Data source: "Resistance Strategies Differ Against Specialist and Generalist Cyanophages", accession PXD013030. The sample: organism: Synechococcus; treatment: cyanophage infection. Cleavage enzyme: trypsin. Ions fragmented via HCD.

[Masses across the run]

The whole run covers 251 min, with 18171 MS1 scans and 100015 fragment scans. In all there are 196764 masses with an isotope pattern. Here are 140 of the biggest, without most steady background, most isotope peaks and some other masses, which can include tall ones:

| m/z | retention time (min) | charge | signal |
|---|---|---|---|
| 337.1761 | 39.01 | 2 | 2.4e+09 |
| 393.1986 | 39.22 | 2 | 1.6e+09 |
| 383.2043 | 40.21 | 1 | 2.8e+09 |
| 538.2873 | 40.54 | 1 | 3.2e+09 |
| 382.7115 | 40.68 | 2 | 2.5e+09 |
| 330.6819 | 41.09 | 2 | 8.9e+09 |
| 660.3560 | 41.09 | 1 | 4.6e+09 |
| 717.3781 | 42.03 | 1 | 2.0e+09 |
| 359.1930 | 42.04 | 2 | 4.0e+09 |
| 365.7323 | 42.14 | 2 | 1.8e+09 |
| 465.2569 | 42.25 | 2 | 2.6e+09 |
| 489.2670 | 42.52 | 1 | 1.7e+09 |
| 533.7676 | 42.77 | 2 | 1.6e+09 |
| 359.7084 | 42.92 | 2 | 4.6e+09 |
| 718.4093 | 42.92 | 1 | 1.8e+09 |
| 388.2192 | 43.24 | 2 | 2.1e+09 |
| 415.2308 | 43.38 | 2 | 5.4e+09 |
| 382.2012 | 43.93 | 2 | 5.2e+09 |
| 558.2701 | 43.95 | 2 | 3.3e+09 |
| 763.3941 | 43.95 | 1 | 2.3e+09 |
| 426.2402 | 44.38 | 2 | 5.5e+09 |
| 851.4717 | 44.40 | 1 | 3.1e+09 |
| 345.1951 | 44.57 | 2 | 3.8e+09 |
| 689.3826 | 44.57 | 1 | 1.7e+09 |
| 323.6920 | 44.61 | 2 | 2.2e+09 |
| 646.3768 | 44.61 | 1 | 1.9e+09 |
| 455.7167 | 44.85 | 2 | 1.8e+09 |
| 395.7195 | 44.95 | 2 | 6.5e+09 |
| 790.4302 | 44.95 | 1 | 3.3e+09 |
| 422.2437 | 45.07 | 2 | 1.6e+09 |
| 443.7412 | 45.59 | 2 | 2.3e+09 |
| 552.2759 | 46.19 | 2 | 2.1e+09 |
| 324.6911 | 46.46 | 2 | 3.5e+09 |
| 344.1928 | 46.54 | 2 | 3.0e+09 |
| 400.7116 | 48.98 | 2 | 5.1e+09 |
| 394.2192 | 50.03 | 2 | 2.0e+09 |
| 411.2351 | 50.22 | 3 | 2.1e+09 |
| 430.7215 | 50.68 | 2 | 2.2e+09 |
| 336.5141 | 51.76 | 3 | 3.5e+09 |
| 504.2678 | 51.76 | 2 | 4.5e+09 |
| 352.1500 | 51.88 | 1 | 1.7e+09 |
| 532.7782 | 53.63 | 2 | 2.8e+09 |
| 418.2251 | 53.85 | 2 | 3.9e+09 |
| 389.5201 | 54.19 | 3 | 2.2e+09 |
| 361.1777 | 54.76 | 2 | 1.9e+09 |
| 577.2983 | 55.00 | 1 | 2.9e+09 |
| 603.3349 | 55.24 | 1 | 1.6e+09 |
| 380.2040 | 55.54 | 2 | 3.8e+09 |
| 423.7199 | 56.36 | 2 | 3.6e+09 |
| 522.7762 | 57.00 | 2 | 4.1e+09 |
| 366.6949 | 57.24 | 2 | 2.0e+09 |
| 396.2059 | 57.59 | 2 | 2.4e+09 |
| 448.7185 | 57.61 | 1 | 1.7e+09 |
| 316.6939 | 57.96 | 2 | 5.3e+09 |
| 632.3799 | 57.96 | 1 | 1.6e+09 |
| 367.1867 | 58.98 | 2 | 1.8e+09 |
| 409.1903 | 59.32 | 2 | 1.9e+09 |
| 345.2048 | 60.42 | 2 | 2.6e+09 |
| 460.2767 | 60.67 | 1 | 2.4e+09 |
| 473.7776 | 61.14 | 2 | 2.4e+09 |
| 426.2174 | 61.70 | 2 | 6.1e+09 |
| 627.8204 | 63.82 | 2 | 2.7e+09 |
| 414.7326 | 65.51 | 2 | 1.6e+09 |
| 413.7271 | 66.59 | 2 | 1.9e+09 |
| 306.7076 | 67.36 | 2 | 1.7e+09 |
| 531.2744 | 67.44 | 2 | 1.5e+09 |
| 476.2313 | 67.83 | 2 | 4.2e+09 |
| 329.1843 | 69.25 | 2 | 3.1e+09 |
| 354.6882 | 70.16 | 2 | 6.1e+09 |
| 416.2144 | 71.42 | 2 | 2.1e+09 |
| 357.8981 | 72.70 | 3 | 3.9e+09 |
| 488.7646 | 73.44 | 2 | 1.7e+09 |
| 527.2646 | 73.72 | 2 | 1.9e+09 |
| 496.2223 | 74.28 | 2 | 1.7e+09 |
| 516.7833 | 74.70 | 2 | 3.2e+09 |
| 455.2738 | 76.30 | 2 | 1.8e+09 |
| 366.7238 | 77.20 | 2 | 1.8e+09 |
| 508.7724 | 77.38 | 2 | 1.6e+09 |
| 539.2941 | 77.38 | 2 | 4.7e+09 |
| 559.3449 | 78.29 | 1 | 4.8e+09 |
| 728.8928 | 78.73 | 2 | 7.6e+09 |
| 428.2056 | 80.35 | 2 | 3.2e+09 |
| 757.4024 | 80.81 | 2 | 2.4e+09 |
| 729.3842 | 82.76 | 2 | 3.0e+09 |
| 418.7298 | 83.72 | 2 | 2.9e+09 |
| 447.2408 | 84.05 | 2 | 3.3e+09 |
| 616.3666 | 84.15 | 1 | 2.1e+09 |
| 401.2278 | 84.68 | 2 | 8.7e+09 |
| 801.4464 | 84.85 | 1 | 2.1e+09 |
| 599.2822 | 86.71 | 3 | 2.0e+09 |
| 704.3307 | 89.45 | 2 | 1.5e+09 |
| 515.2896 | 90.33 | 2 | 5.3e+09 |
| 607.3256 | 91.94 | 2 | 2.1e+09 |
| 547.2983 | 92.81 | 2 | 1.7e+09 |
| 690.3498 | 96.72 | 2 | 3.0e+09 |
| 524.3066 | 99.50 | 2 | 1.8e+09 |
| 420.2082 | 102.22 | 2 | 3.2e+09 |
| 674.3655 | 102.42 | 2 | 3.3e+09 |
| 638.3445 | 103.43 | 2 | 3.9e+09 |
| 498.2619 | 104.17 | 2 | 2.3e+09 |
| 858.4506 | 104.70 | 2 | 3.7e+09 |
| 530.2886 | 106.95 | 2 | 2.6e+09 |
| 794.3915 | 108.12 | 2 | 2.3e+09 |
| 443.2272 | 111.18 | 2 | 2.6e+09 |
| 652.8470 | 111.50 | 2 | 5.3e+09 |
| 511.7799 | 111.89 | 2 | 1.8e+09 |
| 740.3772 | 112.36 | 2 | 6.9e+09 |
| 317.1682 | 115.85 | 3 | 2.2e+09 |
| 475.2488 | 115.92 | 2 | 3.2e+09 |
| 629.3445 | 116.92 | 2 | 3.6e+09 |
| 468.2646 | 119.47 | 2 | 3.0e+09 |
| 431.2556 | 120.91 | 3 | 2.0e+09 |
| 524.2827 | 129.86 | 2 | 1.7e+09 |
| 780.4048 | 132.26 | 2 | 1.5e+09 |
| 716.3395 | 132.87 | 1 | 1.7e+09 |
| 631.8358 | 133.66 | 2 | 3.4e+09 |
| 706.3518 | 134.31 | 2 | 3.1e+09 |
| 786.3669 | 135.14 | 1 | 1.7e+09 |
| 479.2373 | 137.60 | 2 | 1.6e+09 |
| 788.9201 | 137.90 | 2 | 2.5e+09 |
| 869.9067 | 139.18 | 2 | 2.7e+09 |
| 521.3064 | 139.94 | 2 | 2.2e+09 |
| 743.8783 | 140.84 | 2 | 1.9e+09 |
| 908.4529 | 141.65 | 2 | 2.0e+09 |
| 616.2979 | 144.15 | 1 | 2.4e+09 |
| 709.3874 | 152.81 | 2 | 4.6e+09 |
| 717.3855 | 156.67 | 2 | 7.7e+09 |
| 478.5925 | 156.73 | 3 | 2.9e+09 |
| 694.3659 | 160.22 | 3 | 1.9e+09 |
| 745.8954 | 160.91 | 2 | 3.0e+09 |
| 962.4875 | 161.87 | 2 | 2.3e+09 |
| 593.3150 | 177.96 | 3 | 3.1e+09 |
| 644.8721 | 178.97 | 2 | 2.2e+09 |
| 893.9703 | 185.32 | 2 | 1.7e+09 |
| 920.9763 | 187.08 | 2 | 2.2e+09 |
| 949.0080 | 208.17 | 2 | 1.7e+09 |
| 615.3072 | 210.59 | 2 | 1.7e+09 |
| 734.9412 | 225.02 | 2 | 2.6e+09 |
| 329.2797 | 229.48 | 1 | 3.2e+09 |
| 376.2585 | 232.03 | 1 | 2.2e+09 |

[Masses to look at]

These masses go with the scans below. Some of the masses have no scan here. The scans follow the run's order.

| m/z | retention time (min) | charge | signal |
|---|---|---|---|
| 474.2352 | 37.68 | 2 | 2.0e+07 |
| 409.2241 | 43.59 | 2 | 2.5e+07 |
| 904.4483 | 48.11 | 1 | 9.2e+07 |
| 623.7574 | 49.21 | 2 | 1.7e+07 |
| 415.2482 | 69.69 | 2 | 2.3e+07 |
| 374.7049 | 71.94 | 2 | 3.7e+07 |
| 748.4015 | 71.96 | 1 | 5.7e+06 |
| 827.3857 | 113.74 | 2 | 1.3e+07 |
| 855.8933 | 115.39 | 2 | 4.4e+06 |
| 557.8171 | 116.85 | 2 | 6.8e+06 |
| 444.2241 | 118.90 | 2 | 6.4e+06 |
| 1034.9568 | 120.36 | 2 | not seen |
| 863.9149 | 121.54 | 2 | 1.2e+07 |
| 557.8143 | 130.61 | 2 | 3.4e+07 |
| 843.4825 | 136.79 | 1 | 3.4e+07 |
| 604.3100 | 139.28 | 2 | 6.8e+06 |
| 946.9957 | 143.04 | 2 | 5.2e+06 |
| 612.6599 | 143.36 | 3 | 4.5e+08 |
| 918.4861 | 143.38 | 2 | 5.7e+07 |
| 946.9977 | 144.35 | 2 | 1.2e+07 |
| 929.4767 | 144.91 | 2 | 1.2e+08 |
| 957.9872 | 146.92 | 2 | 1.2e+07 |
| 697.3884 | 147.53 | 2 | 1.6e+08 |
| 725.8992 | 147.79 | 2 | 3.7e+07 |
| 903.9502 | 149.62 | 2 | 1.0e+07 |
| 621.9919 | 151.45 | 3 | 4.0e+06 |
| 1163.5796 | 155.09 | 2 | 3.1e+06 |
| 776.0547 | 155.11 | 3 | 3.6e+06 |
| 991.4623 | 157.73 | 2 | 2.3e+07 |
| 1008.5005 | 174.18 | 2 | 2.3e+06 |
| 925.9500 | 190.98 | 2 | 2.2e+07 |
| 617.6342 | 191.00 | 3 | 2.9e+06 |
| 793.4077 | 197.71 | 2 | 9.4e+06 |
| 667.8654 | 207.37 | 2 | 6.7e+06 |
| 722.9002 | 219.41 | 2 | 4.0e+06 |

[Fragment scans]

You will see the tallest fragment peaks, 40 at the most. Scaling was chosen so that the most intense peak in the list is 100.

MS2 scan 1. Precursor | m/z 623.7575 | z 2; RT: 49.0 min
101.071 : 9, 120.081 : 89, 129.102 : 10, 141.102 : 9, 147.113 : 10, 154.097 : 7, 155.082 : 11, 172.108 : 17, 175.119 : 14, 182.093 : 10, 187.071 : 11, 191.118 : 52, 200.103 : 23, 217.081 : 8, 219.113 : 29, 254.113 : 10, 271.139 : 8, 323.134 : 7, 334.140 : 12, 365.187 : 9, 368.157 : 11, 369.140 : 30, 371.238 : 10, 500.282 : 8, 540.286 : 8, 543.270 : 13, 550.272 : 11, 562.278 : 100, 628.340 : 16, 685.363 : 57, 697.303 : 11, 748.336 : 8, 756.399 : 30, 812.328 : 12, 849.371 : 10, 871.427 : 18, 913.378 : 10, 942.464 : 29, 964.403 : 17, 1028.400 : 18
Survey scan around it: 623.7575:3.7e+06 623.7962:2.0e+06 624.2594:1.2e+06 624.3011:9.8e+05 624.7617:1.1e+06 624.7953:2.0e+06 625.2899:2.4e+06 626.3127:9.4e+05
Annotated peaks: [(101.071, "imm(Q)"), (120.081, "imm(F)"), (129.102, "y1-H2O"), (147.113, "y1"), (191.118, "a2"), (219.113, "b2"), (334.140, "b3"), (365.187, "y3"), (550.272, "y5"), (697.303, "y6"), (812.328, "y7"), (913.378, "y8"), (964.403, "y9-CH4SO"), (1028.400, "y9")]
Candidates, best first:
#1 FADTDM[+15.9949]GQM[+15.9949]AK [very high, 99%]

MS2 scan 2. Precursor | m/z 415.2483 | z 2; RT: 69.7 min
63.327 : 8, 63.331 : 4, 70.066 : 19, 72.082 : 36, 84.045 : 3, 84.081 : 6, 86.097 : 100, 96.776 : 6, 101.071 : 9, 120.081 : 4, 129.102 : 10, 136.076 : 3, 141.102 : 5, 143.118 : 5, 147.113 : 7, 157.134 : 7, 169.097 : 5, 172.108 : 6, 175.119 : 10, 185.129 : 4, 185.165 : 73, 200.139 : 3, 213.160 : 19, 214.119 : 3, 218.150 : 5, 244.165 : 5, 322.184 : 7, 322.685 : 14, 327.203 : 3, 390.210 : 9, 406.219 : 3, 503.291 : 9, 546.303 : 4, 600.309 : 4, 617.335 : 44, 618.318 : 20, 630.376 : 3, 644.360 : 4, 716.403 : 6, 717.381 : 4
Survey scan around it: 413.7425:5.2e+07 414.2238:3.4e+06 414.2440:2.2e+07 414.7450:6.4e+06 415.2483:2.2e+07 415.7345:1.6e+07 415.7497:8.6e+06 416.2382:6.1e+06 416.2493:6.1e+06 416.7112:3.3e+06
Annotated peaks: [(72.082, "imm(V)"), (84.045, "imm(Q-NH3)"), (86.097, "imm(L/I)"), (101.071, "imm(Q)"), (175.119, "y1"), (185.165, "a2"), (213.160, "b2"), (214.119, "VN internal"), (327.203, "b3"), (390.210, "y3"), (503.291, "y4"), (600.309, "y5-NH3"), (617.335, "y5"), (716.403, "y6")]
Candidates, best first:
#1 LVNLSQR [very high, 98%]

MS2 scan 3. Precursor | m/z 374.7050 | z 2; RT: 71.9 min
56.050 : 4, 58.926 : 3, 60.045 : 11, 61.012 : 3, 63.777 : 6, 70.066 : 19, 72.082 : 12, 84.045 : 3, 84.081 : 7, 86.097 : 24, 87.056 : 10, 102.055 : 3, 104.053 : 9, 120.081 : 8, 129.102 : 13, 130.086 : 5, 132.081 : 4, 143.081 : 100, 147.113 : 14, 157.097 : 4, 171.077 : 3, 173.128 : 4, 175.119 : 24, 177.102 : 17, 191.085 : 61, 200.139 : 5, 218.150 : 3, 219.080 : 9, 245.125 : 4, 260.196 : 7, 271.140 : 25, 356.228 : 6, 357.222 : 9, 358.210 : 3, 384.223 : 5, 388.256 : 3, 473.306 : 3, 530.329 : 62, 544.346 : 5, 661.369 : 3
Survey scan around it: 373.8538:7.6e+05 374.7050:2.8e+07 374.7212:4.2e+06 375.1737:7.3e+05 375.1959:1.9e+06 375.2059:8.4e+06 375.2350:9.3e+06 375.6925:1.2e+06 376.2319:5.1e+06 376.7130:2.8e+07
Annotated peaks: [(60.045, "a1"), (72.082, "imm(V)"), (84.081, "imm(K-NH3)"), (86.097, "imm(L/I)"), (87.056, "imm(N)"), (104.053, "imm(M)"), (129.102, "y1-H2O"), (130.086, "y1-NH3"), (147.113, "y1"), (157.097, "GV internal"), (191.085, "a2"), (219.080, "b2"), (260.196, "y2"), (271.140, "GVN internal"), (356.228, "y3-H2O"), (384.223, "GVNL internal"), (473.306, "y4"), (530.329, "y5"), (661.369, "y6")]
Candidates, best first:
#1 SMGVNLK [very high, 99%]

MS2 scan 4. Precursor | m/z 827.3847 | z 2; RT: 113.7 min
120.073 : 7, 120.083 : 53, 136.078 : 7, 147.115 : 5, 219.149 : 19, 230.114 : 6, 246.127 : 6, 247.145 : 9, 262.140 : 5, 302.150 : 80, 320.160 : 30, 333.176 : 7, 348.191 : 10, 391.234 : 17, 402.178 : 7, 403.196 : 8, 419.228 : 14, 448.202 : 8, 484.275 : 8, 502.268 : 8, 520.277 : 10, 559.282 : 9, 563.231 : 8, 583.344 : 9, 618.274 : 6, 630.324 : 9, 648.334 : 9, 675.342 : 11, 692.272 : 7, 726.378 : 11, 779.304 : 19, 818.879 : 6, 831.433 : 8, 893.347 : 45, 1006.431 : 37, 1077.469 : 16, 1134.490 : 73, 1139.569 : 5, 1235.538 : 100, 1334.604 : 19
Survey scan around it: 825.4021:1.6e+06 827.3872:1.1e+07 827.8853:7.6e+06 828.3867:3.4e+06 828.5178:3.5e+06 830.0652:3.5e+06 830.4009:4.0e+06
Annotated peaks: [(120.083, "imm(F)"), (147.115, "y1"), (219.149, "FV-CO internal"), (230.114, "TGA internal"), (247.145, "FV internal"), (262.140, "y2"), (302.150, "b3-H2O"), (320.160, "b3"), (333.176, "y3"), (348.191, "TFV internal"), (391.234, "a4"), (419.228, "b4"), (448.202, "y4"), (502.268, "b5-H2O"), (520.277, "b5"), (559.282, "b6-H2O"), (563.231, "y5"), (618.274, "y12 2+"), (630.324, "b7-H2O"), (648.334, "b7"), (692.272, "y6"), (779.304, "y7"), (893.347, "y8"), (1006.431, "y9"), (1077.469, "y10"), (1134.490, "y11"), (1235.538, "y12"), (1334.604, "y13")]
Candidates, best first:
#1 ATFVTGAINSEDDADK [very high, 99%]

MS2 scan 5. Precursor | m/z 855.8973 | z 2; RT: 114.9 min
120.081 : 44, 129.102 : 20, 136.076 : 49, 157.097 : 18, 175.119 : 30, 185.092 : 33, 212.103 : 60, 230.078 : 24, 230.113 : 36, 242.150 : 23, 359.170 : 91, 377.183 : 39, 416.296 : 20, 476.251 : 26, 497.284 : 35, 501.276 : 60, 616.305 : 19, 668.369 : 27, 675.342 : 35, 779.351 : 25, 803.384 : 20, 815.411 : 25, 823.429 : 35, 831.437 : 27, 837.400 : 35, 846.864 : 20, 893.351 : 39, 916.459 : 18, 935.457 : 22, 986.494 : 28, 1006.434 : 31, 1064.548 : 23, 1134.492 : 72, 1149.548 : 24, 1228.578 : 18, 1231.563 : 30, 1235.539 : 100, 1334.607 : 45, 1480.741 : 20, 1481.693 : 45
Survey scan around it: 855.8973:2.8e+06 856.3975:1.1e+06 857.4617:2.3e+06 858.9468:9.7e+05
Annotated peaks: [(120.081, "imm(F)"), (129.102, "y1-H2O"), (212.103, "b2-H2O"), (230.113, "b2"), (242.150, "GAI internal"), (359.170, "b3-H2O"), (377.183, "b3"), (476.251, "b4"), (616.305, "b6-H2O"), (893.351, "y8"), (1006.434, "y9"), (1134.492, "y11"), (1235.539, "y12"), (1334.607, "y13")]
Candidates, best first:
#1 [+57.0215]-ATFVTGAINSEDDADK [very low, 35%]

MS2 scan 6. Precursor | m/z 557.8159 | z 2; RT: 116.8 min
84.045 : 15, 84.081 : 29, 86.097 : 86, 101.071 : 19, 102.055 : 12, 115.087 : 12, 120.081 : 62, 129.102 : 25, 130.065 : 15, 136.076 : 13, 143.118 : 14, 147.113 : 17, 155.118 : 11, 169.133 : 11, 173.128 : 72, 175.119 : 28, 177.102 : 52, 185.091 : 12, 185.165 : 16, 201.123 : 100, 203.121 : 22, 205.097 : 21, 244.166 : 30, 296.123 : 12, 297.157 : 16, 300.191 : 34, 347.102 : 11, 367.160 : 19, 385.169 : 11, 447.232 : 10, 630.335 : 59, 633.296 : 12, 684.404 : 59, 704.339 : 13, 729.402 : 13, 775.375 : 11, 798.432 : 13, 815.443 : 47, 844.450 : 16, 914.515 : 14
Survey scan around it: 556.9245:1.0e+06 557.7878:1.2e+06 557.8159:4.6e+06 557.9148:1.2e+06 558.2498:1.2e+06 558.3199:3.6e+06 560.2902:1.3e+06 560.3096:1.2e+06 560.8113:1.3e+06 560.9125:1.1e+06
Annotated peaks: [(84.045, "imm(Q-NH3)"), (84.081, "imm(K-NH3)"), (86.097, "imm(L/I)"), (101.071, "imm(Q)"), (129.102, "y1-H2O"), (147.113, "y1"), (173.128, "a2"), (201.123, "b2"), (297.157, "PAQ internal"), (300.191, "b3"), (684.404, "y7"), (815.443, "y8"), (914.515, "y9")]
Candidates, best first:
#1 SLVMGAPAQLK [high, 90%]

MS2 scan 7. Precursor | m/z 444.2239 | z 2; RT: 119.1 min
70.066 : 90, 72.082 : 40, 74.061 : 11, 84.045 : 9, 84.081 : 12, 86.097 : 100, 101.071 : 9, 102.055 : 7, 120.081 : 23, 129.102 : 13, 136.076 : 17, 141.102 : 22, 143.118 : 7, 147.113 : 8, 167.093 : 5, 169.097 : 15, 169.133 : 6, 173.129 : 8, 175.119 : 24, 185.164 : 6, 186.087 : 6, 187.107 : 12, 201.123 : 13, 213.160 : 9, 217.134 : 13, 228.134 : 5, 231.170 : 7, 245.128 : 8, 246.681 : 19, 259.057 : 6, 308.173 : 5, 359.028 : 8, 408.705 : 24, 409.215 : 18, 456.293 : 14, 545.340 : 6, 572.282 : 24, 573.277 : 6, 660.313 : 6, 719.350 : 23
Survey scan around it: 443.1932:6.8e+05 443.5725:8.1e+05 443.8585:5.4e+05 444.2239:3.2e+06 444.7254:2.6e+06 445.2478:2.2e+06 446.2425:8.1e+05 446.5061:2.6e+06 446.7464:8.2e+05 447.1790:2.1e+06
Annotated peaks: [(70.066, "imm(P)"), (120.081, "imm(F)"), (136.076, "imm(Y)"), (141.102, "a2"), (169.097, "b2"), (175.119, "y1"), (217.134, "PF-CO internal"), (245.128, "PF internal"), (408.705, "y6 2+"), (409.215, "y3"), (572.282, "y4"), (719.350, "y5")]
Candidates, best first:
#1 APFYFSR [very high, 99%]

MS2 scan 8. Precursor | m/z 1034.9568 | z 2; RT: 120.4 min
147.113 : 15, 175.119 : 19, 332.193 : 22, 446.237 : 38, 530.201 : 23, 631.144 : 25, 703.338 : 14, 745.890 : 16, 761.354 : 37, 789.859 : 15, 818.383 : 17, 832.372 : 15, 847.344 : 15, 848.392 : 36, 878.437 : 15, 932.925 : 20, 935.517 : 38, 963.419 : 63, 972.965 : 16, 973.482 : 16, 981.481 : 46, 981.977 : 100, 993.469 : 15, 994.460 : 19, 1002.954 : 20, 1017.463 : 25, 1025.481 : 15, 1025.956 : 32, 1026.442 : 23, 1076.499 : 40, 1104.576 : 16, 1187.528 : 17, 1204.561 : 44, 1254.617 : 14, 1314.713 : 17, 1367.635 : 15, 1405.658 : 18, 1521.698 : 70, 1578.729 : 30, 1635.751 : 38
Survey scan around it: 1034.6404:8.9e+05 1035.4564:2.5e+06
Annotated peaks: [(147.113, "y1"), (332.193, "y3"), (446.237, "y4"), (530.201, "b7-H2O"), (761.354, "y13 2+"), (789.859, "y14 2+"), (818.383, "y15 2+"), (847.344, "b10-H2O"), (848.392, "y7"), (932.925, "y18 2+"), (963.419, "y8"), (1002.954, "prec-CH4SO 2+"), (1025.956, "prec-H2O 2+"), (1026.442, "prec-NH3 2+"), (1076.499, "y9"), (1187.528, "y10-NH3"), (1204.561, "y10"), (1367.635, "y11"), (1521.698, "y13"), (1578.729, "y14"), (1635.751, "y15")]
Candidates, best first:
#1 GM[+15.9949]AGTGGPGYQIDC[+57.0215]EINGQK [very high, 99%]

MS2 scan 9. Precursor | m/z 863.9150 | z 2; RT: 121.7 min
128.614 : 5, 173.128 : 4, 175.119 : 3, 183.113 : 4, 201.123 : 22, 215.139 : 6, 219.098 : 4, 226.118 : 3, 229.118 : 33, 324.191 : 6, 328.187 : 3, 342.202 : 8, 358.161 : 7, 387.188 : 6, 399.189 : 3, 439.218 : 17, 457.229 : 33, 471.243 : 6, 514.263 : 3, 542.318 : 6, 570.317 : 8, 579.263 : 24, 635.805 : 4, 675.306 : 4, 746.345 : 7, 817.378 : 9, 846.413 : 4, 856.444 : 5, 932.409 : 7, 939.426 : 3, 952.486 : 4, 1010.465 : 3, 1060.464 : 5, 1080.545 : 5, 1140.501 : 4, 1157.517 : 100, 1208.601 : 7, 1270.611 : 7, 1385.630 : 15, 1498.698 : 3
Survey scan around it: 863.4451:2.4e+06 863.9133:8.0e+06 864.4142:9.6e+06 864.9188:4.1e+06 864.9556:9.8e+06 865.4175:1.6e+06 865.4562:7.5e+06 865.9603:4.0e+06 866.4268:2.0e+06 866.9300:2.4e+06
Annotated peaks: [(201.123, "a2"), (219.098, "y2"), (226.118, "PQ internal"), (229.118, "b2"), (324.191, "b3-H2O"), (328.187, "VID internal"), (342.202, "b3"), (439.218, "b4-H2O"), (457.229, "b4"), (542.318, "a5"), (570.317, "b5"), (579.263, "y11 2+"), (635.805, "y12 2+"), (675.306, "y6"), (746.345, "y7"), (817.378, "y8"), (932.409, "y9"), (1060.464, "y10"), (1140.501, "y11-NH3"), (1157.517, "y11"), (1270.611, "y12"), (1385.630, "y13")]
Candidates, best first:
#1 EVIDLPQDAANRGEAE [very high, 99%]

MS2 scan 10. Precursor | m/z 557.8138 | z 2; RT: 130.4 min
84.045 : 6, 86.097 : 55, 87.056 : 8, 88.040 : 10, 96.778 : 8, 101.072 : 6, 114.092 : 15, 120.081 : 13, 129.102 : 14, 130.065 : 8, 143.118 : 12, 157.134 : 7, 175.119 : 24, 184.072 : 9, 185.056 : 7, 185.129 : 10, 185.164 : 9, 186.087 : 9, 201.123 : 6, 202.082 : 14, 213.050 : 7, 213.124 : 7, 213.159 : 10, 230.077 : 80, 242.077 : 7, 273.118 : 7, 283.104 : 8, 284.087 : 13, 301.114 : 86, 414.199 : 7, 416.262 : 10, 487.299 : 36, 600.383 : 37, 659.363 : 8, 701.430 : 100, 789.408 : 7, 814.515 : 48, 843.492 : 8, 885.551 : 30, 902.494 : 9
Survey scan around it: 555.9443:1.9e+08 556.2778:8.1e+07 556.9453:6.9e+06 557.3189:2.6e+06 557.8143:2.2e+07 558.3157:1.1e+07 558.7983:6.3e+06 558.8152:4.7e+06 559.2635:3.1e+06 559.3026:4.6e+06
Annotated peaks: [(84.045, "imm(Q-NH3)"), (86.097, "imm(L/I)"), (87.056, "a1"), (88.040, "imm(D)"), (101.072, "imm(Q)"), (157.134, "AL-CO internal"), (175.119, "y1"), (185.129, "AL internal"), (202.082, "a2"), (213.050, "b2-NH3"), (230.077, "b2"), (273.118, "a3"), (283.104, "b3-H2O"), (284.087, "b3-NH3"), (301.114, "b3"), (414.199, "b4"), (416.262, "y3"), (487.299, "y4"), (600.383, "y5"), (701.430, "y6"), (814.515, "y7"), (885.551, "y8")]
Candidates, best first:
#1 NDALTLAQIR [very high, 99%]

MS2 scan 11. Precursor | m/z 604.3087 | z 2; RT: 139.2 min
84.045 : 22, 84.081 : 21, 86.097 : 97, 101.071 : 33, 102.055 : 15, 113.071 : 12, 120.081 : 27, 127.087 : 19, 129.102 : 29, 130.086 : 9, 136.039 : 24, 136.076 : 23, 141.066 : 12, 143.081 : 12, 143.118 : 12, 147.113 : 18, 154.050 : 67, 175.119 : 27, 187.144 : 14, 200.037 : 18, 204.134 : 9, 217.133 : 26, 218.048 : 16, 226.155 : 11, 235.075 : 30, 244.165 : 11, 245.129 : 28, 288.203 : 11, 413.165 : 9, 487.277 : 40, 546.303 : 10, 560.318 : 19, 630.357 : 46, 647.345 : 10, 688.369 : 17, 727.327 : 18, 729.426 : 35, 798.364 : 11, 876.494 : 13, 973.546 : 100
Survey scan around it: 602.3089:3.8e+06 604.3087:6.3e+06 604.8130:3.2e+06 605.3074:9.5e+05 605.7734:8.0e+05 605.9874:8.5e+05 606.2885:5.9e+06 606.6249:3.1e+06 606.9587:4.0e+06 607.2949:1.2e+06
Annotated peaks: [(84.045, "imm(E-H2O)"), (86.097, "imm(L/I)"), (102.055, "imm(E)"), (120.081, "imm(F)"), (175.119, "y1"), (217.133, "PF-CO internal"), (235.075, "b2"), (245.129, "PF internal"), (487.277, "y9 2+"), (630.357, "y6"), (729.426, "y7"), (876.494, "y8"), (973.546, "y9")]
Candidates, best first:
#1 SM[+15.9949]PFVGEVLGR [very high, 99%]

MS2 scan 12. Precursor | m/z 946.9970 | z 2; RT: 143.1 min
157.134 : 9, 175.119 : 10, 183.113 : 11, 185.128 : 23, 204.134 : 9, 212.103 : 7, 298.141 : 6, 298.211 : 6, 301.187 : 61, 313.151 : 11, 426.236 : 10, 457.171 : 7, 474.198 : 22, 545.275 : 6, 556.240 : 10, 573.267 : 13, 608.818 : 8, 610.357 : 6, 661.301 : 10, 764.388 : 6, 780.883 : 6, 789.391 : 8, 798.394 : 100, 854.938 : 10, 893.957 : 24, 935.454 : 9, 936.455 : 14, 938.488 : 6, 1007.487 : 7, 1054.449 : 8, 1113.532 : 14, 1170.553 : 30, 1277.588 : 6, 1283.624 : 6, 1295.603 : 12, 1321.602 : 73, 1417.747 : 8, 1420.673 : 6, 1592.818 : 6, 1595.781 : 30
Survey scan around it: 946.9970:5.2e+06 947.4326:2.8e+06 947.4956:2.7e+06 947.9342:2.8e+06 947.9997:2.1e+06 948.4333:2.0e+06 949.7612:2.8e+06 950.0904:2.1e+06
Annotated peaks: -
Candidates, best first: none found

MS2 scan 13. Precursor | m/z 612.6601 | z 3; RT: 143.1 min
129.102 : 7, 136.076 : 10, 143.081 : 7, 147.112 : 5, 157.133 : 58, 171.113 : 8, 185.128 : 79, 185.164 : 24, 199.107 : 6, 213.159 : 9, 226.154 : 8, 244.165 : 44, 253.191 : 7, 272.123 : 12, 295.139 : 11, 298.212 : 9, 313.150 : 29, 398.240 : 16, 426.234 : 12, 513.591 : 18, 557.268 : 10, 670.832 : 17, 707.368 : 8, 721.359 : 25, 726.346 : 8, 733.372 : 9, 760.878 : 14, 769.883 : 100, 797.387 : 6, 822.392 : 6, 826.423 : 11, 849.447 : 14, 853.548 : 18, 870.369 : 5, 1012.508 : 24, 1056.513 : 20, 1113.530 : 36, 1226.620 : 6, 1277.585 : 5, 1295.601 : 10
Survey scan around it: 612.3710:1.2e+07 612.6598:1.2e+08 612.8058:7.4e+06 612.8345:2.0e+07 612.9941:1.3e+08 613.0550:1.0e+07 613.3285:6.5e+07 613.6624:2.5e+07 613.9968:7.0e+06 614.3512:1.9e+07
Annotated peaks: [(129.102, "y1-H2O"), (147.112, "y1"), (157.133, "a2"), (171.113, "IG internal"), (185.128, "b2"), (199.107, "PT internal"), (226.154, "y2-H2O"), (244.165, "y2"), (295.139, "PTN-H2O internal"), (298.212, "b3"), (313.150, "PTN internal"), (426.234, "IPTN internal"), (513.591, "y14 3+"), (557.268, "y10 2+"), (670.832, "y12 2+"), (707.368, "y6"), (721.359, "y13 2+"), (760.878, "y14-H2O 2+"), (769.883, "y14 2+"), (822.392, "y7"), (826.423, "y15 2+"), (1056.513, "y9"), (1113.530, "y10"), (1226.620, "y11")]
Candidates, best first:
#1 ALIPTNIGPHDFQSTPK [very high, 99%]

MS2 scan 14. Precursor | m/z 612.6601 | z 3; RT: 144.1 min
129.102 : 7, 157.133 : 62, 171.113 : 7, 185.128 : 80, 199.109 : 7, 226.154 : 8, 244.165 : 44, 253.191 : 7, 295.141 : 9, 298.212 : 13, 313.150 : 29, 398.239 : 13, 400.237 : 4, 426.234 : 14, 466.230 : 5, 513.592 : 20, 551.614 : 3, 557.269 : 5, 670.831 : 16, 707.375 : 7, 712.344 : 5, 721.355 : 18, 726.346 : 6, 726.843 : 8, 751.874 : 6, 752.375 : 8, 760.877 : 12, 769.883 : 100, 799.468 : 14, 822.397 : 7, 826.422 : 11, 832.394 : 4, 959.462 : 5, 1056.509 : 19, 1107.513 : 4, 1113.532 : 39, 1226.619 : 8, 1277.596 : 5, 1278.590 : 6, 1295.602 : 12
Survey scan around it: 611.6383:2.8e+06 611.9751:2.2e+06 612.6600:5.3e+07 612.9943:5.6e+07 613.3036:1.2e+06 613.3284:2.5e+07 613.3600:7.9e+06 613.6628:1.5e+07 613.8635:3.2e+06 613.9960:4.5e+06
Same precursor as scan 13. Recurring here: scan 13's y10, y10 2+, y11, y12 2+, y13 2+, y14 2+, y14 3+ and y15 2+.
Annotated peaks: [(129.102, "y1-H2O"), (157.133, "a2"), (171.113, "IG internal"), (185.128, "b2"), (199.109, "PT internal"), (226.154, "y2-H2O"), (244.165, "y2"), (295.141, "PTN-H2O internal"), (298.212, "b3"), (313.150, "PTN internal"), (426.234, "IPTN internal"), (513.592, "y14 3+"), (557.269, "y10 2+"), (670.831, "y12 2+"), (707.375, "y6"), (721.355, "y13 2+"), (760.877, "y14-H2O 2+"), (769.883, "y14 2+"), (822.397, "y7"), (826.422, "y15 2+"), (959.462, "y8"), (1056.509, "y9"), (1113.532, "y10"), (1226.619, "y11")]
Candidates, best first:
#1 ALIPTNIGPHDFQSTPK [very high, 99%]

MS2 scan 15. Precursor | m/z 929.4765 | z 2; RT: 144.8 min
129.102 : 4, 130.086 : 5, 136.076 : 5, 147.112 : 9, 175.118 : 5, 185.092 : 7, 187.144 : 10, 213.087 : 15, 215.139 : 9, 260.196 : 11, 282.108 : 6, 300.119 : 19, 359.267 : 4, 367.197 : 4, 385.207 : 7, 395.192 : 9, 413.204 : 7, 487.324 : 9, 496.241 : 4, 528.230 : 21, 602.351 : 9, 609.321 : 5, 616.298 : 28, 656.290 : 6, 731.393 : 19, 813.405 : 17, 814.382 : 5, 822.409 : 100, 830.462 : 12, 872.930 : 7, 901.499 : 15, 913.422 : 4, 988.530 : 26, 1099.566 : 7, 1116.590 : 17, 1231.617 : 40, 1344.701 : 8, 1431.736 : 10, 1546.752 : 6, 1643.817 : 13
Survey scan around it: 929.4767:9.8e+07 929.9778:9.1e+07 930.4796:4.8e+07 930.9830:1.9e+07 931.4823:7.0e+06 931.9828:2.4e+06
Annotated peaks: [(129.102, "y1-H2O"), (130.086, "y1-NH3"), (147.112, "y1"), (185.092, "PD-CO internal"), (187.144, "a2"), (213.087, "PD internal"), (215.139, "b2"), (260.196, "y2"), (282.108, "PDS-H2O internal"), (300.119, "PDS internal"), (359.267, "y3"), (413.204, "PDSI internal"), (487.324, "y4"), (496.241, "b5-H2O"), (528.230, "PDSID internal"), (602.351, "y5"), (609.321, "b6-H2O"), (656.290, "PDSIDQ internal"), (731.393, "y6"), (813.405, "y15-H2O 2+"), (822.409, "y15 2+"), (830.462, "y7"), (872.930, "y16 2+"), (901.499, "y8"), (988.530, "y9"), (1099.566, "y10-NH3"), (1116.590, "y10"), (1231.617, "y11"), (1344.701, "y12"), (1431.736, "y13"), (1546.752, "y14"), (1643.817, "y15")]
Candidates, best first:
#1 LTPDSIDQSAVEDQVIK [very high, 99%]

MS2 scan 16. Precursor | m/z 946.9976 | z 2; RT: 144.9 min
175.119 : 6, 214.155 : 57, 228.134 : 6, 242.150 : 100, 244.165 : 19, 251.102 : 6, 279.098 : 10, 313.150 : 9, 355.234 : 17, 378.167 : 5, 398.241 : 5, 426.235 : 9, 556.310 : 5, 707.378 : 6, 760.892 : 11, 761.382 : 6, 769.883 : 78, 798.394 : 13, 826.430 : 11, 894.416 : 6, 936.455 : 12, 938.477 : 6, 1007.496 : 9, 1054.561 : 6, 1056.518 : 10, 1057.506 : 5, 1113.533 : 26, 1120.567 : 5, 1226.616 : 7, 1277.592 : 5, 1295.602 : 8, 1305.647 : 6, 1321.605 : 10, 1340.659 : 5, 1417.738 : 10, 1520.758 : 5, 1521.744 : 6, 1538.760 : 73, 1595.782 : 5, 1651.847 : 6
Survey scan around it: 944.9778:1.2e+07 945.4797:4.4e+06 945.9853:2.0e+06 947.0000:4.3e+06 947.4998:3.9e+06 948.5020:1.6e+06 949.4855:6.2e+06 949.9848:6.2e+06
Compared with scan 13, this peptide measures about 57.02 Da heavier. The peaks in common include that scan's y2, y6, y9, y10, y11, y14 2+ and y15 2+. Shifted by that mass: that scan's b2 to 242.150, b3 to 355.234.
Annotated peaks: [(214.155, "a2"), (228.134, "NI internal"), (242.150, "b2"), (244.165, "y2"), (313.150, "PTN internal"), (355.234, "b3"), (426.235, "IPTN internal"), (707.378, "y6"), (769.883, "y14 2+"), (826.430, "y15 2+"), (938.477, "prec-NH3 2+"), (1054.561, "b10-NH3"), (1056.518, "y9"), (1113.533, "y10"), (1226.616, "y11"), (1340.659, "y12"), (1520.758, "y14-H2O"), (1521.744, "y14-NH3"), (1538.760, "y14"), (1651.847, "y15")]
Candidates, best first:
#1 [+57.0215]-ALIPTNIGPHDFQSTPK [moderate, 70%]

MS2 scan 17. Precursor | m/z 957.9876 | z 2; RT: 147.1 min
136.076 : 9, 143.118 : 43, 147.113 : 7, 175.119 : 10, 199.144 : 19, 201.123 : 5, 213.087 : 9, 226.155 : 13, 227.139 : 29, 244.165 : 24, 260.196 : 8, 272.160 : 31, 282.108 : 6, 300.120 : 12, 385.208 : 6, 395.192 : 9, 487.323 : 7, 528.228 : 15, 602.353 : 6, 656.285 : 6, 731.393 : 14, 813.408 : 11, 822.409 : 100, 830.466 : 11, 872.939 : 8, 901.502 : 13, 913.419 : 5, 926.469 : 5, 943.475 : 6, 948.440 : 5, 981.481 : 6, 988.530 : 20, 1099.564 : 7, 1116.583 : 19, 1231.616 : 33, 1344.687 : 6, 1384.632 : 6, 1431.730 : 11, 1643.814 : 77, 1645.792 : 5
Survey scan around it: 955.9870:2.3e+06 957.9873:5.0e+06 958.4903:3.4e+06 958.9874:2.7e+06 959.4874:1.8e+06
Relative to scan 15, the neutral mass is about 57.02 Da heavier. The peaks in common include scan 15's y9, y10, y11, y12, y13, y15, y15 2+ and y16 2+. Shifted by that mass: scan 15's b2 to 272.160.
Annotated peaks: [(143.118, "a1"), (147.113, "y1"), (201.123, "SI internal"), (213.087, "PD internal"), (244.165, "a2"), (260.196, "y2"), (272.160, "b2"), (282.108, "PDS-H2O internal"), (300.120, "PDS internal"), (487.323, "y4"), (528.228, "PDSID internal"), (602.353, "y5"), (656.285, "PDSIDQ internal"), (731.393, "y6"), (813.408, "y15-H2O 2+"), (822.409, "y15 2+"), (830.466, "y7"), (872.939, "y16 2+"), (901.502, "y8"), (988.530, "y9"), (1099.564, "y10-NH3"), (1116.583, "y10"), (1231.616, "y11"), (1344.687, "y12"), (1431.730, "y13"), (1643.814, "y15")]
Candidates, best first:
#1 [+57.0215]-LTPDSIDQSAVEDQVIK [moderate, 80%]

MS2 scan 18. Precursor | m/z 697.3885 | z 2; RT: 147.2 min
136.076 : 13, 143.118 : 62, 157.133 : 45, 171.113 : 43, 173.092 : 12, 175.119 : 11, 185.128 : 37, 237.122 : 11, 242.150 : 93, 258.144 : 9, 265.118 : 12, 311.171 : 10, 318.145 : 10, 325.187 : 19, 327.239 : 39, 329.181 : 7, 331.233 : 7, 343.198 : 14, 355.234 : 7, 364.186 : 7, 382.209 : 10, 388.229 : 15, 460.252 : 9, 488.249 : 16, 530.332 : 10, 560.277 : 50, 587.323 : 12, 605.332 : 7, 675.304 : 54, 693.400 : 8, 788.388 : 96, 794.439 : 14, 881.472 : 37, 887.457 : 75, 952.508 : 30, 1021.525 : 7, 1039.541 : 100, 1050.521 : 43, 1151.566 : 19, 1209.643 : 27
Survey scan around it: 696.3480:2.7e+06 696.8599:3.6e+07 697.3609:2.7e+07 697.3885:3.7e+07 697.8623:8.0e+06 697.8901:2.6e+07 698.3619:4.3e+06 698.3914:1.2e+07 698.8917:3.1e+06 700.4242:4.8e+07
Annotated peaks: [(136.076, "imm(Y)"), (143.118, "LG-CO internal"), (157.133, "a2"), (171.113, "LG internal"), (185.128, "b2"), (237.122, "TY-CO internal"), (242.150, "b3"), (258.144, "GIS internal"), (265.118, "TY internal"), (327.239, "a4"), (329.181, "GISA internal"), (331.233, "y3"), (355.234, "b4"), (530.332, "y5"), (605.332, "y12 2+"), (794.439, "y7"), (881.472, "y8"), (952.508, "y9"), (1021.525, "y10-H2O"), (1039.541, "y10"), (1209.643, "y12")]
Candidates, best first:
#1 ALGISASTYAQALK [very high, 99%]

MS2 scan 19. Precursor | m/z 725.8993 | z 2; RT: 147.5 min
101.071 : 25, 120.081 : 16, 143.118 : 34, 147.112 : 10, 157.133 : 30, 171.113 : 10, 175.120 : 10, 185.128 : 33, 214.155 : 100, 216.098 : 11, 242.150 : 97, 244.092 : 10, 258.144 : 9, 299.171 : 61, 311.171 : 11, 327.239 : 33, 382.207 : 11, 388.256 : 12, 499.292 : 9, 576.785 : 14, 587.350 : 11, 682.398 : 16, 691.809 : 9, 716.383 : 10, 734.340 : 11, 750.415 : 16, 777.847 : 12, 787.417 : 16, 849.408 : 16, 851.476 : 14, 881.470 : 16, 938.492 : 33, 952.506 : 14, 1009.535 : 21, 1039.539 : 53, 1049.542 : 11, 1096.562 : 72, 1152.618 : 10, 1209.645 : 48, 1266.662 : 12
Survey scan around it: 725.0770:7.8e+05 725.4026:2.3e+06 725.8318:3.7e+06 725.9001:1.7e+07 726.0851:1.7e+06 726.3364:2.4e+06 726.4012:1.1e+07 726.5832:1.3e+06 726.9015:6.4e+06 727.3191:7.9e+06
Annotated peaks: -
Candidates, best first: no confident match

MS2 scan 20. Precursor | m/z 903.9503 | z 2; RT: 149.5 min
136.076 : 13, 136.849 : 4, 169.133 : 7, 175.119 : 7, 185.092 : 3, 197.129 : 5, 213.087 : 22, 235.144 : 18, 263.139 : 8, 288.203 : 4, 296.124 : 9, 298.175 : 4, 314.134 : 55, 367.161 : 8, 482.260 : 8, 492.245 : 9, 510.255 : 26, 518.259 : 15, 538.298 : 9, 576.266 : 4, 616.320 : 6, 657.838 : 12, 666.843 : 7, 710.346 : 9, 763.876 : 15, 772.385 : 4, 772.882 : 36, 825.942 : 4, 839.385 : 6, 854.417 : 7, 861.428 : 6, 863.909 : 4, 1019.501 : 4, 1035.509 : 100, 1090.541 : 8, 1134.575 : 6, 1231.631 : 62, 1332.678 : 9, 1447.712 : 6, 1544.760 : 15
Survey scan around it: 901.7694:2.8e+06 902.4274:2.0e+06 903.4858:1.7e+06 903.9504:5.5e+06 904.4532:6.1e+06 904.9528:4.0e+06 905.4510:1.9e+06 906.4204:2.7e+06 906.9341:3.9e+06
Annotated peaks: [(136.076, "imm(Y)"), (169.133, "PV-CO internal"), (175.119, "y1"), (185.092, "PD-CO internal"), (197.129, "PV internal"), (213.087, "PD internal"), (235.144, "a2"), (263.139, "b2"), (288.203, "y2"), (296.124, "PDT-H2O internal"), (298.175, "TPV internal"), (314.134, "PDT internal"), (510.255, "PDTPV internal"), (518.259, "y9 2+"), (538.298, "y4"), (576.266, "b5"), (616.320, "y11 2+"), (657.838, "y12-H2O 2+"), (666.843, "y12 2+"), (710.346, "y6"), (763.876, "y14-H2O 2+"), (772.385, "b7"), (772.882, "y14 2+"), (839.385, "y7"), (854.417, "y15 2+"), (1035.509, "y9"), (1134.575, "y10"), (1231.631, "y11"), (1332.678, "y12"), (1447.712, "y13"), (1544.760, "y14")]
Candidates, best first:
#1 VYPDTPVPVEGDYSLR [very high, 99%]

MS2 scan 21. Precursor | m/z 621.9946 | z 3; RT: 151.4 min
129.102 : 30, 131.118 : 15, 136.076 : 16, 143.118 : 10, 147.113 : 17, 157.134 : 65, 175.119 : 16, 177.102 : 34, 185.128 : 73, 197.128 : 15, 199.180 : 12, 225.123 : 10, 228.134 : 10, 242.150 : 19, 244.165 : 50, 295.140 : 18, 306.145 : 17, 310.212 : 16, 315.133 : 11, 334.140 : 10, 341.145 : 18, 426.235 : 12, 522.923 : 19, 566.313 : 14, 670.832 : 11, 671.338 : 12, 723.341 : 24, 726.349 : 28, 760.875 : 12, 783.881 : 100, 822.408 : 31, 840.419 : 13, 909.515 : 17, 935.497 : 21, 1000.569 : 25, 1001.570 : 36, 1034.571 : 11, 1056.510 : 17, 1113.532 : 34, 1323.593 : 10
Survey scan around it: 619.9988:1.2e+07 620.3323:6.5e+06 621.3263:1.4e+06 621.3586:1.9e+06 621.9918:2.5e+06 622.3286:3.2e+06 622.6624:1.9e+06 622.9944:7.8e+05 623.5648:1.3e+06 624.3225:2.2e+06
Compared with scan 13, the neutral mass is about 28.00 Da heavier. Recurring here: scan 13's b2, y1, y2, y9, y10 and y12 2+. Shifted by that mass, divided by the ion's charge: scan 13's y14 2+ to 783.881, y14 3+ to 522.923, y15 2+ to 840.419.
Annotated peaks: [(129.102, "y1-H2O"), (147.113, "y1"), (157.134, "a2"), (185.128, "b2"), (228.134, "NI internal"), (244.165, "y2"), (341.145, "PT[+27.9949]N internal"), (522.923, "y14 3+"), (670.832, "y12 2+"), (671.338, "y12 2+ isotope"), (726.349, "y13-H2O 2+"), (783.881, "y14 2+"), (840.419, "y15 2+"), (1056.510, "y9"), (1113.532, "y10")]
Candidates, best first:
#1 ALIPT[+27.9949]NIGPHDFQSTPK [high, 85%]

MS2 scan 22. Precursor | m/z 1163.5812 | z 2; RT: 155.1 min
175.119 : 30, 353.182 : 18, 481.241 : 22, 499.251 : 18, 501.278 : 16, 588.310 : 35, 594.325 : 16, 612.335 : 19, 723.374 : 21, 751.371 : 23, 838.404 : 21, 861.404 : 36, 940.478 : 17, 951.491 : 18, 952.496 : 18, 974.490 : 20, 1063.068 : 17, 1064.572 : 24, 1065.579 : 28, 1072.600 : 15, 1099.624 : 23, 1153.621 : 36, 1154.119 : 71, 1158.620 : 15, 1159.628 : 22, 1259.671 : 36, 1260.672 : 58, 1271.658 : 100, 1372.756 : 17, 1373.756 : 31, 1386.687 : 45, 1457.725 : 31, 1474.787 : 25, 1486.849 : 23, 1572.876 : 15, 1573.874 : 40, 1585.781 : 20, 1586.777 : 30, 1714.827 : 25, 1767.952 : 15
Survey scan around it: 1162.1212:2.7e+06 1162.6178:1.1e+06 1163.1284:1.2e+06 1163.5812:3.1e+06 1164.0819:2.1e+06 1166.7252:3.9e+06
Annotated peaks: [(175.119, "y1"), (353.182, "b3-H2O"), (481.241, "b4-H2O"), (499.251, "b4"), (501.278, "y4"), (588.310, "y5"), (594.325, "b5-H2O"), (612.335, "b5"), (723.374, "b6-H2O"), (861.404, "y8"), (940.478, "b8"), (974.490, "y9"), (1271.658, "y12"), (1386.687, "y13"), (1457.725, "y14"), (1585.781, "y15"), (1586.777, "y15 isotope"), (1714.827, "y16")]
Candidates, best first:
#1 ELQQLEQADPSLLSADSPTQR [very high, 99%]
Apparently also in the isolation window: SLVQEGHSLITSGSQGVNAAVIR, charge 2, m/z 1162.12; its peaks: b7 751.371, b8 838.404, b9 951.491, b10 1064.572, y12 1158.620, y13 1259.671, y14 1372.756, y16 1572.876

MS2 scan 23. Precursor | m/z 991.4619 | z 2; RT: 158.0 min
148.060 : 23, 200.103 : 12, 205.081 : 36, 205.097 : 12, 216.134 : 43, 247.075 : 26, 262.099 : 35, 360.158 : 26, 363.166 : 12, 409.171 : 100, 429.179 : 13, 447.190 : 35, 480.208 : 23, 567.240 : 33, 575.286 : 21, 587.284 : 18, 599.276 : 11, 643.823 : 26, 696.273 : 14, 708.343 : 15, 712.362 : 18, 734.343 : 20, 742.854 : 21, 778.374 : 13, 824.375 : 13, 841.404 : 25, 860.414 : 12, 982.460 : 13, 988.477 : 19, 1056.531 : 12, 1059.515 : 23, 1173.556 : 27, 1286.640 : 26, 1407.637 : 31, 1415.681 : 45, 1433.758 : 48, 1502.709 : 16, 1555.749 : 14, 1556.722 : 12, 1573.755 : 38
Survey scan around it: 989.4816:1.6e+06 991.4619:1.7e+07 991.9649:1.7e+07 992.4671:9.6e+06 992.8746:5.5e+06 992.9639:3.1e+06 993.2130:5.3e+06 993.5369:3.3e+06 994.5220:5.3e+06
Annotated peaks: [(148.060, "y1"), (200.103, "QA internal"), (205.081, "y2"), (205.097, "FG internal"), (216.134, "SK internal"), (247.075, "b2"), (360.158, "b3"), (363.166, "SAFG internal"), (409.171, "y4"), (429.179, "b4-H2O"), (447.190, "b4"), (480.208, "y5"), (567.240, "y6"), (575.286, "b5"), (587.284, "b11 2+"), (599.276, "PSTQAN internal"), (643.823, "b12 2+"), (708.343, "b13 2+"), (742.854, "b14-H2O 2+"), (778.374, "b15-H2O 2+"), (860.414, "b8"), (982.460, "prec-H2O 2+"), (988.477, "b9"), (1059.515, "b10"), (1173.556, "b11"), (1286.640, "b12"), (1407.637, "y14"), (1415.681, "b13"), (1502.709, "b14"), (1555.749, "b15-H2O"), (1556.722, "b15-NH3"), (1573.755, "b15")]
Candidates, best first:
#1 MDLSKPSTQANLESAFGGE [very high, 99%]

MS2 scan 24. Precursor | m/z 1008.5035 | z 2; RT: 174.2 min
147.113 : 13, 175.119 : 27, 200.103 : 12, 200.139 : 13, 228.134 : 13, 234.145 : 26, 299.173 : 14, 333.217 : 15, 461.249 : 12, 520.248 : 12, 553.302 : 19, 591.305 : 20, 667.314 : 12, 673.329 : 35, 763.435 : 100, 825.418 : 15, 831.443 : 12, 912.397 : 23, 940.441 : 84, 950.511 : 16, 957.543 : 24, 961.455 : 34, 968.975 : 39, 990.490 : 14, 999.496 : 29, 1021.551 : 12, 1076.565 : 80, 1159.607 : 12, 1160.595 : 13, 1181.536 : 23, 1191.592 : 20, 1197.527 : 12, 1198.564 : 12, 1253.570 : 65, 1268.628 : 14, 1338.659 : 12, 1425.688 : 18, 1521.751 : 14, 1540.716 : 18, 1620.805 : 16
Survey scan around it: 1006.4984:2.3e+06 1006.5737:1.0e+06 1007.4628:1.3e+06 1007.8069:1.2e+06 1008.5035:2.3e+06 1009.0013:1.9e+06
Annotated peaks: [(147.113, "y1"), (234.145, "y2"), (333.217, "y3"), (553.302, "y5"), (763.435, "y7"), (825.418, "b7"), (940.441, "b8"), (999.496, "prec-H2O 2+"), (1076.565, "y10"), (1191.592, "y11"), (1253.570, "b11"), (1338.659, "y12"), (1425.688, "y13"), (1540.716, "y14")]
Candidates, best first:
#1 KLAYDSFDPTDPLGYVSK [very high, 99%]

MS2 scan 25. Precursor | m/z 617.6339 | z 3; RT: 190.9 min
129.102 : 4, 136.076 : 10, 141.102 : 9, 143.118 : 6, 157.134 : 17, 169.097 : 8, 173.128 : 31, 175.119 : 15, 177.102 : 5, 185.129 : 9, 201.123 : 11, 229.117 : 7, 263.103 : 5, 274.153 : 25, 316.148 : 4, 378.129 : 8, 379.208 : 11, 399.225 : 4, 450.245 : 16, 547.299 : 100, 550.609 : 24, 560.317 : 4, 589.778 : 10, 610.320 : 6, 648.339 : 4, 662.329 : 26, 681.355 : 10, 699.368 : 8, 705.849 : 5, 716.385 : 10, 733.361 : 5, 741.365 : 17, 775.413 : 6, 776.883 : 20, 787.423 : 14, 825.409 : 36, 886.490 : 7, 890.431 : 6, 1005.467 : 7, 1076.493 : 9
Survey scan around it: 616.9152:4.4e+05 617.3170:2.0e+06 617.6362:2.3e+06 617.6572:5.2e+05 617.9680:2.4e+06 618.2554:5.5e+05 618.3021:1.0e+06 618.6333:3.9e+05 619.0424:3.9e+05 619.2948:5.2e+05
Annotated peaks: [(129.102, "a2"), (141.102, "PA-CO internal"), (169.097, "PA internal"), (175.119, "y1"), (201.123, "DL-CO internal"), (229.117, "DL internal"), (263.103, "FD internal"), (274.153, "y5 2+"), (378.129, "FDD internal"), (379.208, "y3"), (399.225, "b4"), (450.245, "y4"), (547.299, "y5"), (610.320, "b7-H2O"), (662.329, "y6"), (681.355, "b8-H2O"), (699.368, "b8"), (775.413, "y7"), (890.431, "y8"), (1005.467, "y9"), (1076.493, "b11")]
Candidates, best first:
#1 VGIEAGTAFDDLDPAGFR [very high, 99%]

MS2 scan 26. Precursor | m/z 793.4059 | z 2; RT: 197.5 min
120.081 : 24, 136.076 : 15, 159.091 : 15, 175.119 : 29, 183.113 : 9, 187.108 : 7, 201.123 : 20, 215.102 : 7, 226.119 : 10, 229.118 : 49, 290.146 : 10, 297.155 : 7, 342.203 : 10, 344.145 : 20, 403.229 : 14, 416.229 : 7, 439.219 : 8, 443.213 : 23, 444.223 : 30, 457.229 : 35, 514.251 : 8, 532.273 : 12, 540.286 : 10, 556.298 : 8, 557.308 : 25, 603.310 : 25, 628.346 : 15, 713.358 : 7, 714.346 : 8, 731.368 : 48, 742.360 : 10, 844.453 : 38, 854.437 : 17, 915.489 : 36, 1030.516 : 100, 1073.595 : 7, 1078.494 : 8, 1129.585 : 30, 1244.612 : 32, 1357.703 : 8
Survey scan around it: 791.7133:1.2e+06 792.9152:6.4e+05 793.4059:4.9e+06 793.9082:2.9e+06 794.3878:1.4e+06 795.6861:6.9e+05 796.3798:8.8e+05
Annotated peaks: [(175.119, "y1"), (187.108, "DV-CO internal"), (201.123, "a2"), (215.102, "DV internal"), (229.118, "b2"), (290.146, "y2"), (342.203, "b3"), (344.145, "DLD internal"), (403.229, "y3"), (439.219, "b4-H2O"), (443.213, "DLDV internal"), (457.229, "b4"), (532.273, "y4"), (556.298, "b5"), (603.310, "y5"), (713.358, "y6-H2O"), (714.346, "y6-NH3"), (731.368, "y6"), (742.360, "b7"), (844.453, "y7"), (915.489, "y8"), (1030.516, "y9"), (1129.585, "y10"), (1244.612, "y11"), (1357.703, "y12")]
Candidates, best first:
#1 LDLDVDAIQAELDR [very high, 99%]

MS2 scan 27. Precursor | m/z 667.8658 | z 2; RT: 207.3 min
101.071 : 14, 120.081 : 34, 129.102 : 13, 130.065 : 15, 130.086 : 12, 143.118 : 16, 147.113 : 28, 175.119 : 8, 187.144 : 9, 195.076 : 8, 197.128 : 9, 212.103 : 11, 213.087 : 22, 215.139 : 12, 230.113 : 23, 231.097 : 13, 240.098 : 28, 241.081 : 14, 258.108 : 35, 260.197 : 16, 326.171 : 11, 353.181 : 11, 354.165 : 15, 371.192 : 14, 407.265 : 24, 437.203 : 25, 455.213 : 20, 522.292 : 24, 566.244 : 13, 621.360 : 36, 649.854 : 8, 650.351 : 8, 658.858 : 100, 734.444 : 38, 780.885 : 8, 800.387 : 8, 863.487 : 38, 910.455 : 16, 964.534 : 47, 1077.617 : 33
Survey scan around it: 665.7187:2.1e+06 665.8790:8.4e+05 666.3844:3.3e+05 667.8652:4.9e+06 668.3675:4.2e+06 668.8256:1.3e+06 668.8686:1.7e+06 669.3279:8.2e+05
Annotated peaks: [(101.071, "a1"), (120.081, "imm(F)"), (129.102, "y1-H2O"), (130.086, "y1-NH3"), (147.113, "y1"), (187.144, "LT-CO internal"), (197.128, "LT-H2O internal"), (213.087, "TE-H2O internal"), (215.139, "LT internal"), (230.113, "a2"), (231.097, "TE internal"), (240.098, "b2-H2O"), (241.081, "b2-NH3"), (258.108, "b2"), (260.197, "y2"), (353.181, "b3-H2O"), (354.165, "b3-NH3"), (371.192, "b3"), (407.265, "y3"), (455.213, "b4-NH3"), (522.292, "y4"), (621.360, "y5"), (658.858, "prec-H2O 2+"), (734.444, "y6"), (863.487, "y7"), (910.455, "b8-H2O"), (964.534, "y8"), (1077.617, "y9")]
Candidates, best first:
#1 QELTEIVDFLK [very high, 99%]

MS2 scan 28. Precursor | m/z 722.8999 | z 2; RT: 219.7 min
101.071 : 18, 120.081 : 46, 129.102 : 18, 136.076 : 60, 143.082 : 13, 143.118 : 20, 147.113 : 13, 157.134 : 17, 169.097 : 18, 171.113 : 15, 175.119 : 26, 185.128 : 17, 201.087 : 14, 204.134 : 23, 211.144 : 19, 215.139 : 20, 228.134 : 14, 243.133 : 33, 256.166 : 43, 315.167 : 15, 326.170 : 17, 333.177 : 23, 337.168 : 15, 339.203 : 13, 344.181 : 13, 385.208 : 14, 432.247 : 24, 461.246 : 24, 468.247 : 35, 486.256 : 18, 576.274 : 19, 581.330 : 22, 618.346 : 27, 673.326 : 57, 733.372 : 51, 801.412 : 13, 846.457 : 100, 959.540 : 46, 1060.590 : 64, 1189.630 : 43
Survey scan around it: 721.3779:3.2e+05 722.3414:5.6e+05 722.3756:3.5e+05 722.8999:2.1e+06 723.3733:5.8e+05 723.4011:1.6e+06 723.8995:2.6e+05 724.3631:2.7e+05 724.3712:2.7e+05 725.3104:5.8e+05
Annotated peaks: [(129.102, "y1-H2O"), (143.082, "b2"), (147.113, "y1"), (157.134, "AI-CO internal"), (185.128, "AI internal"), (204.134, "y2"), (215.139, "TI internal"), (243.133, "IE internal"), (256.166, "b3"), (315.167, "y3-H2O"), (326.170, "IET-H2O internal"), (333.177, "y3"), (344.181, "IET internal"), (385.208, "b4"), (432.247, "y4"), (468.247, "b5-H2O"), (486.256, "b5"), (581.330, "b6-H2O"), (618.346, "y6"), (733.372, "y7"), (846.457, "y8"), (959.540, "y9"), (1060.590, "y10"), (1189.630, "y11")]
Candidates, best first:
#1 AAIETIIDSVVEGK [very high, 99%]

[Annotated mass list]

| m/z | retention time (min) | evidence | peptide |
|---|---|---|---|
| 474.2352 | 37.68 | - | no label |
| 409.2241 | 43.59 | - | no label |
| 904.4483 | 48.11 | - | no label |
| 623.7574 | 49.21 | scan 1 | FADTDM[+15.9949]GQM[+15.9949]AK |
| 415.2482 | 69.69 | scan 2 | LVNLSQR |
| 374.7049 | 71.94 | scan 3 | SMGVNLK |
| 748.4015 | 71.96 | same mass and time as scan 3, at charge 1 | SMGVNLK |
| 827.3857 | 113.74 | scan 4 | ATFVTGAINSEDDADK |
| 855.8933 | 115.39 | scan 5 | [+57.0215]-ATFVTGAINSEDDADK (only a guess) |
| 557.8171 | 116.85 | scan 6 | SLVMGAPAQLK |
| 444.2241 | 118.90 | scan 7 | APFYFSR |
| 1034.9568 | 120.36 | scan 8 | GM[+15.9949]AGTGGPGYQIDC[+57.0215]EINGQK |
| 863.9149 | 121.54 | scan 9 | EVIDLPQDAANRGEAE |
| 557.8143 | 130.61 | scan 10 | NDALTLAQIR |
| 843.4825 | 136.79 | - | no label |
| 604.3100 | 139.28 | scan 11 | SM[+15.9949]PFVGEVLGR |
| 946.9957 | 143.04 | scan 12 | no label |
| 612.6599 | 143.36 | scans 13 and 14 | ALIPTNIGPHDFQSTPK |
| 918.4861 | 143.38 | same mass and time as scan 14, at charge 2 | ALIPTNIGPHDFQSTPK |
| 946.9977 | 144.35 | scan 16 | [+57.0215]-ALIPTNIGPHDFQSTPK (uncertain) |
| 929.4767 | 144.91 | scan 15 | LTPDSIDQSAVEDQVIK |
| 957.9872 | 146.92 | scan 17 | [+57.0215]-LTPDSIDQSAVEDQVIK (uncertain) |
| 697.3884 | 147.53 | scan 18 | ALGISASTYAQALK |
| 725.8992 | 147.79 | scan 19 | no label |
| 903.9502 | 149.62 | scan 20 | VYPDTPVPVEGDYSLR |
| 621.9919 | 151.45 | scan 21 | ALIPT[+27.9949]NIGPHDFQSTPK |
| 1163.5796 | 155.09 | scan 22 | ELQQLEQADPSLLSADSPTQR |
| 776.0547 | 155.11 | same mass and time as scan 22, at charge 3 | ELQQLEQADPSLLSADSPTQR |
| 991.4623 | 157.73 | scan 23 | MDLSKPSTQANLESAFGGE |
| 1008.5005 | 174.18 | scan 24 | KLAYDSFDPTDPLGYVSK |
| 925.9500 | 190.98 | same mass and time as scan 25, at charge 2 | VGIEAGTAFDDLDPAGFR |
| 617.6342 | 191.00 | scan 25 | VGIEAGTAFDDLDPAGFR |
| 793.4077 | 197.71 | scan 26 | LDLDVDAIQAELDR |
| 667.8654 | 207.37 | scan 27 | QELTEIVDFLK |
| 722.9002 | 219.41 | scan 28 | AAIETIIDSVVEGK |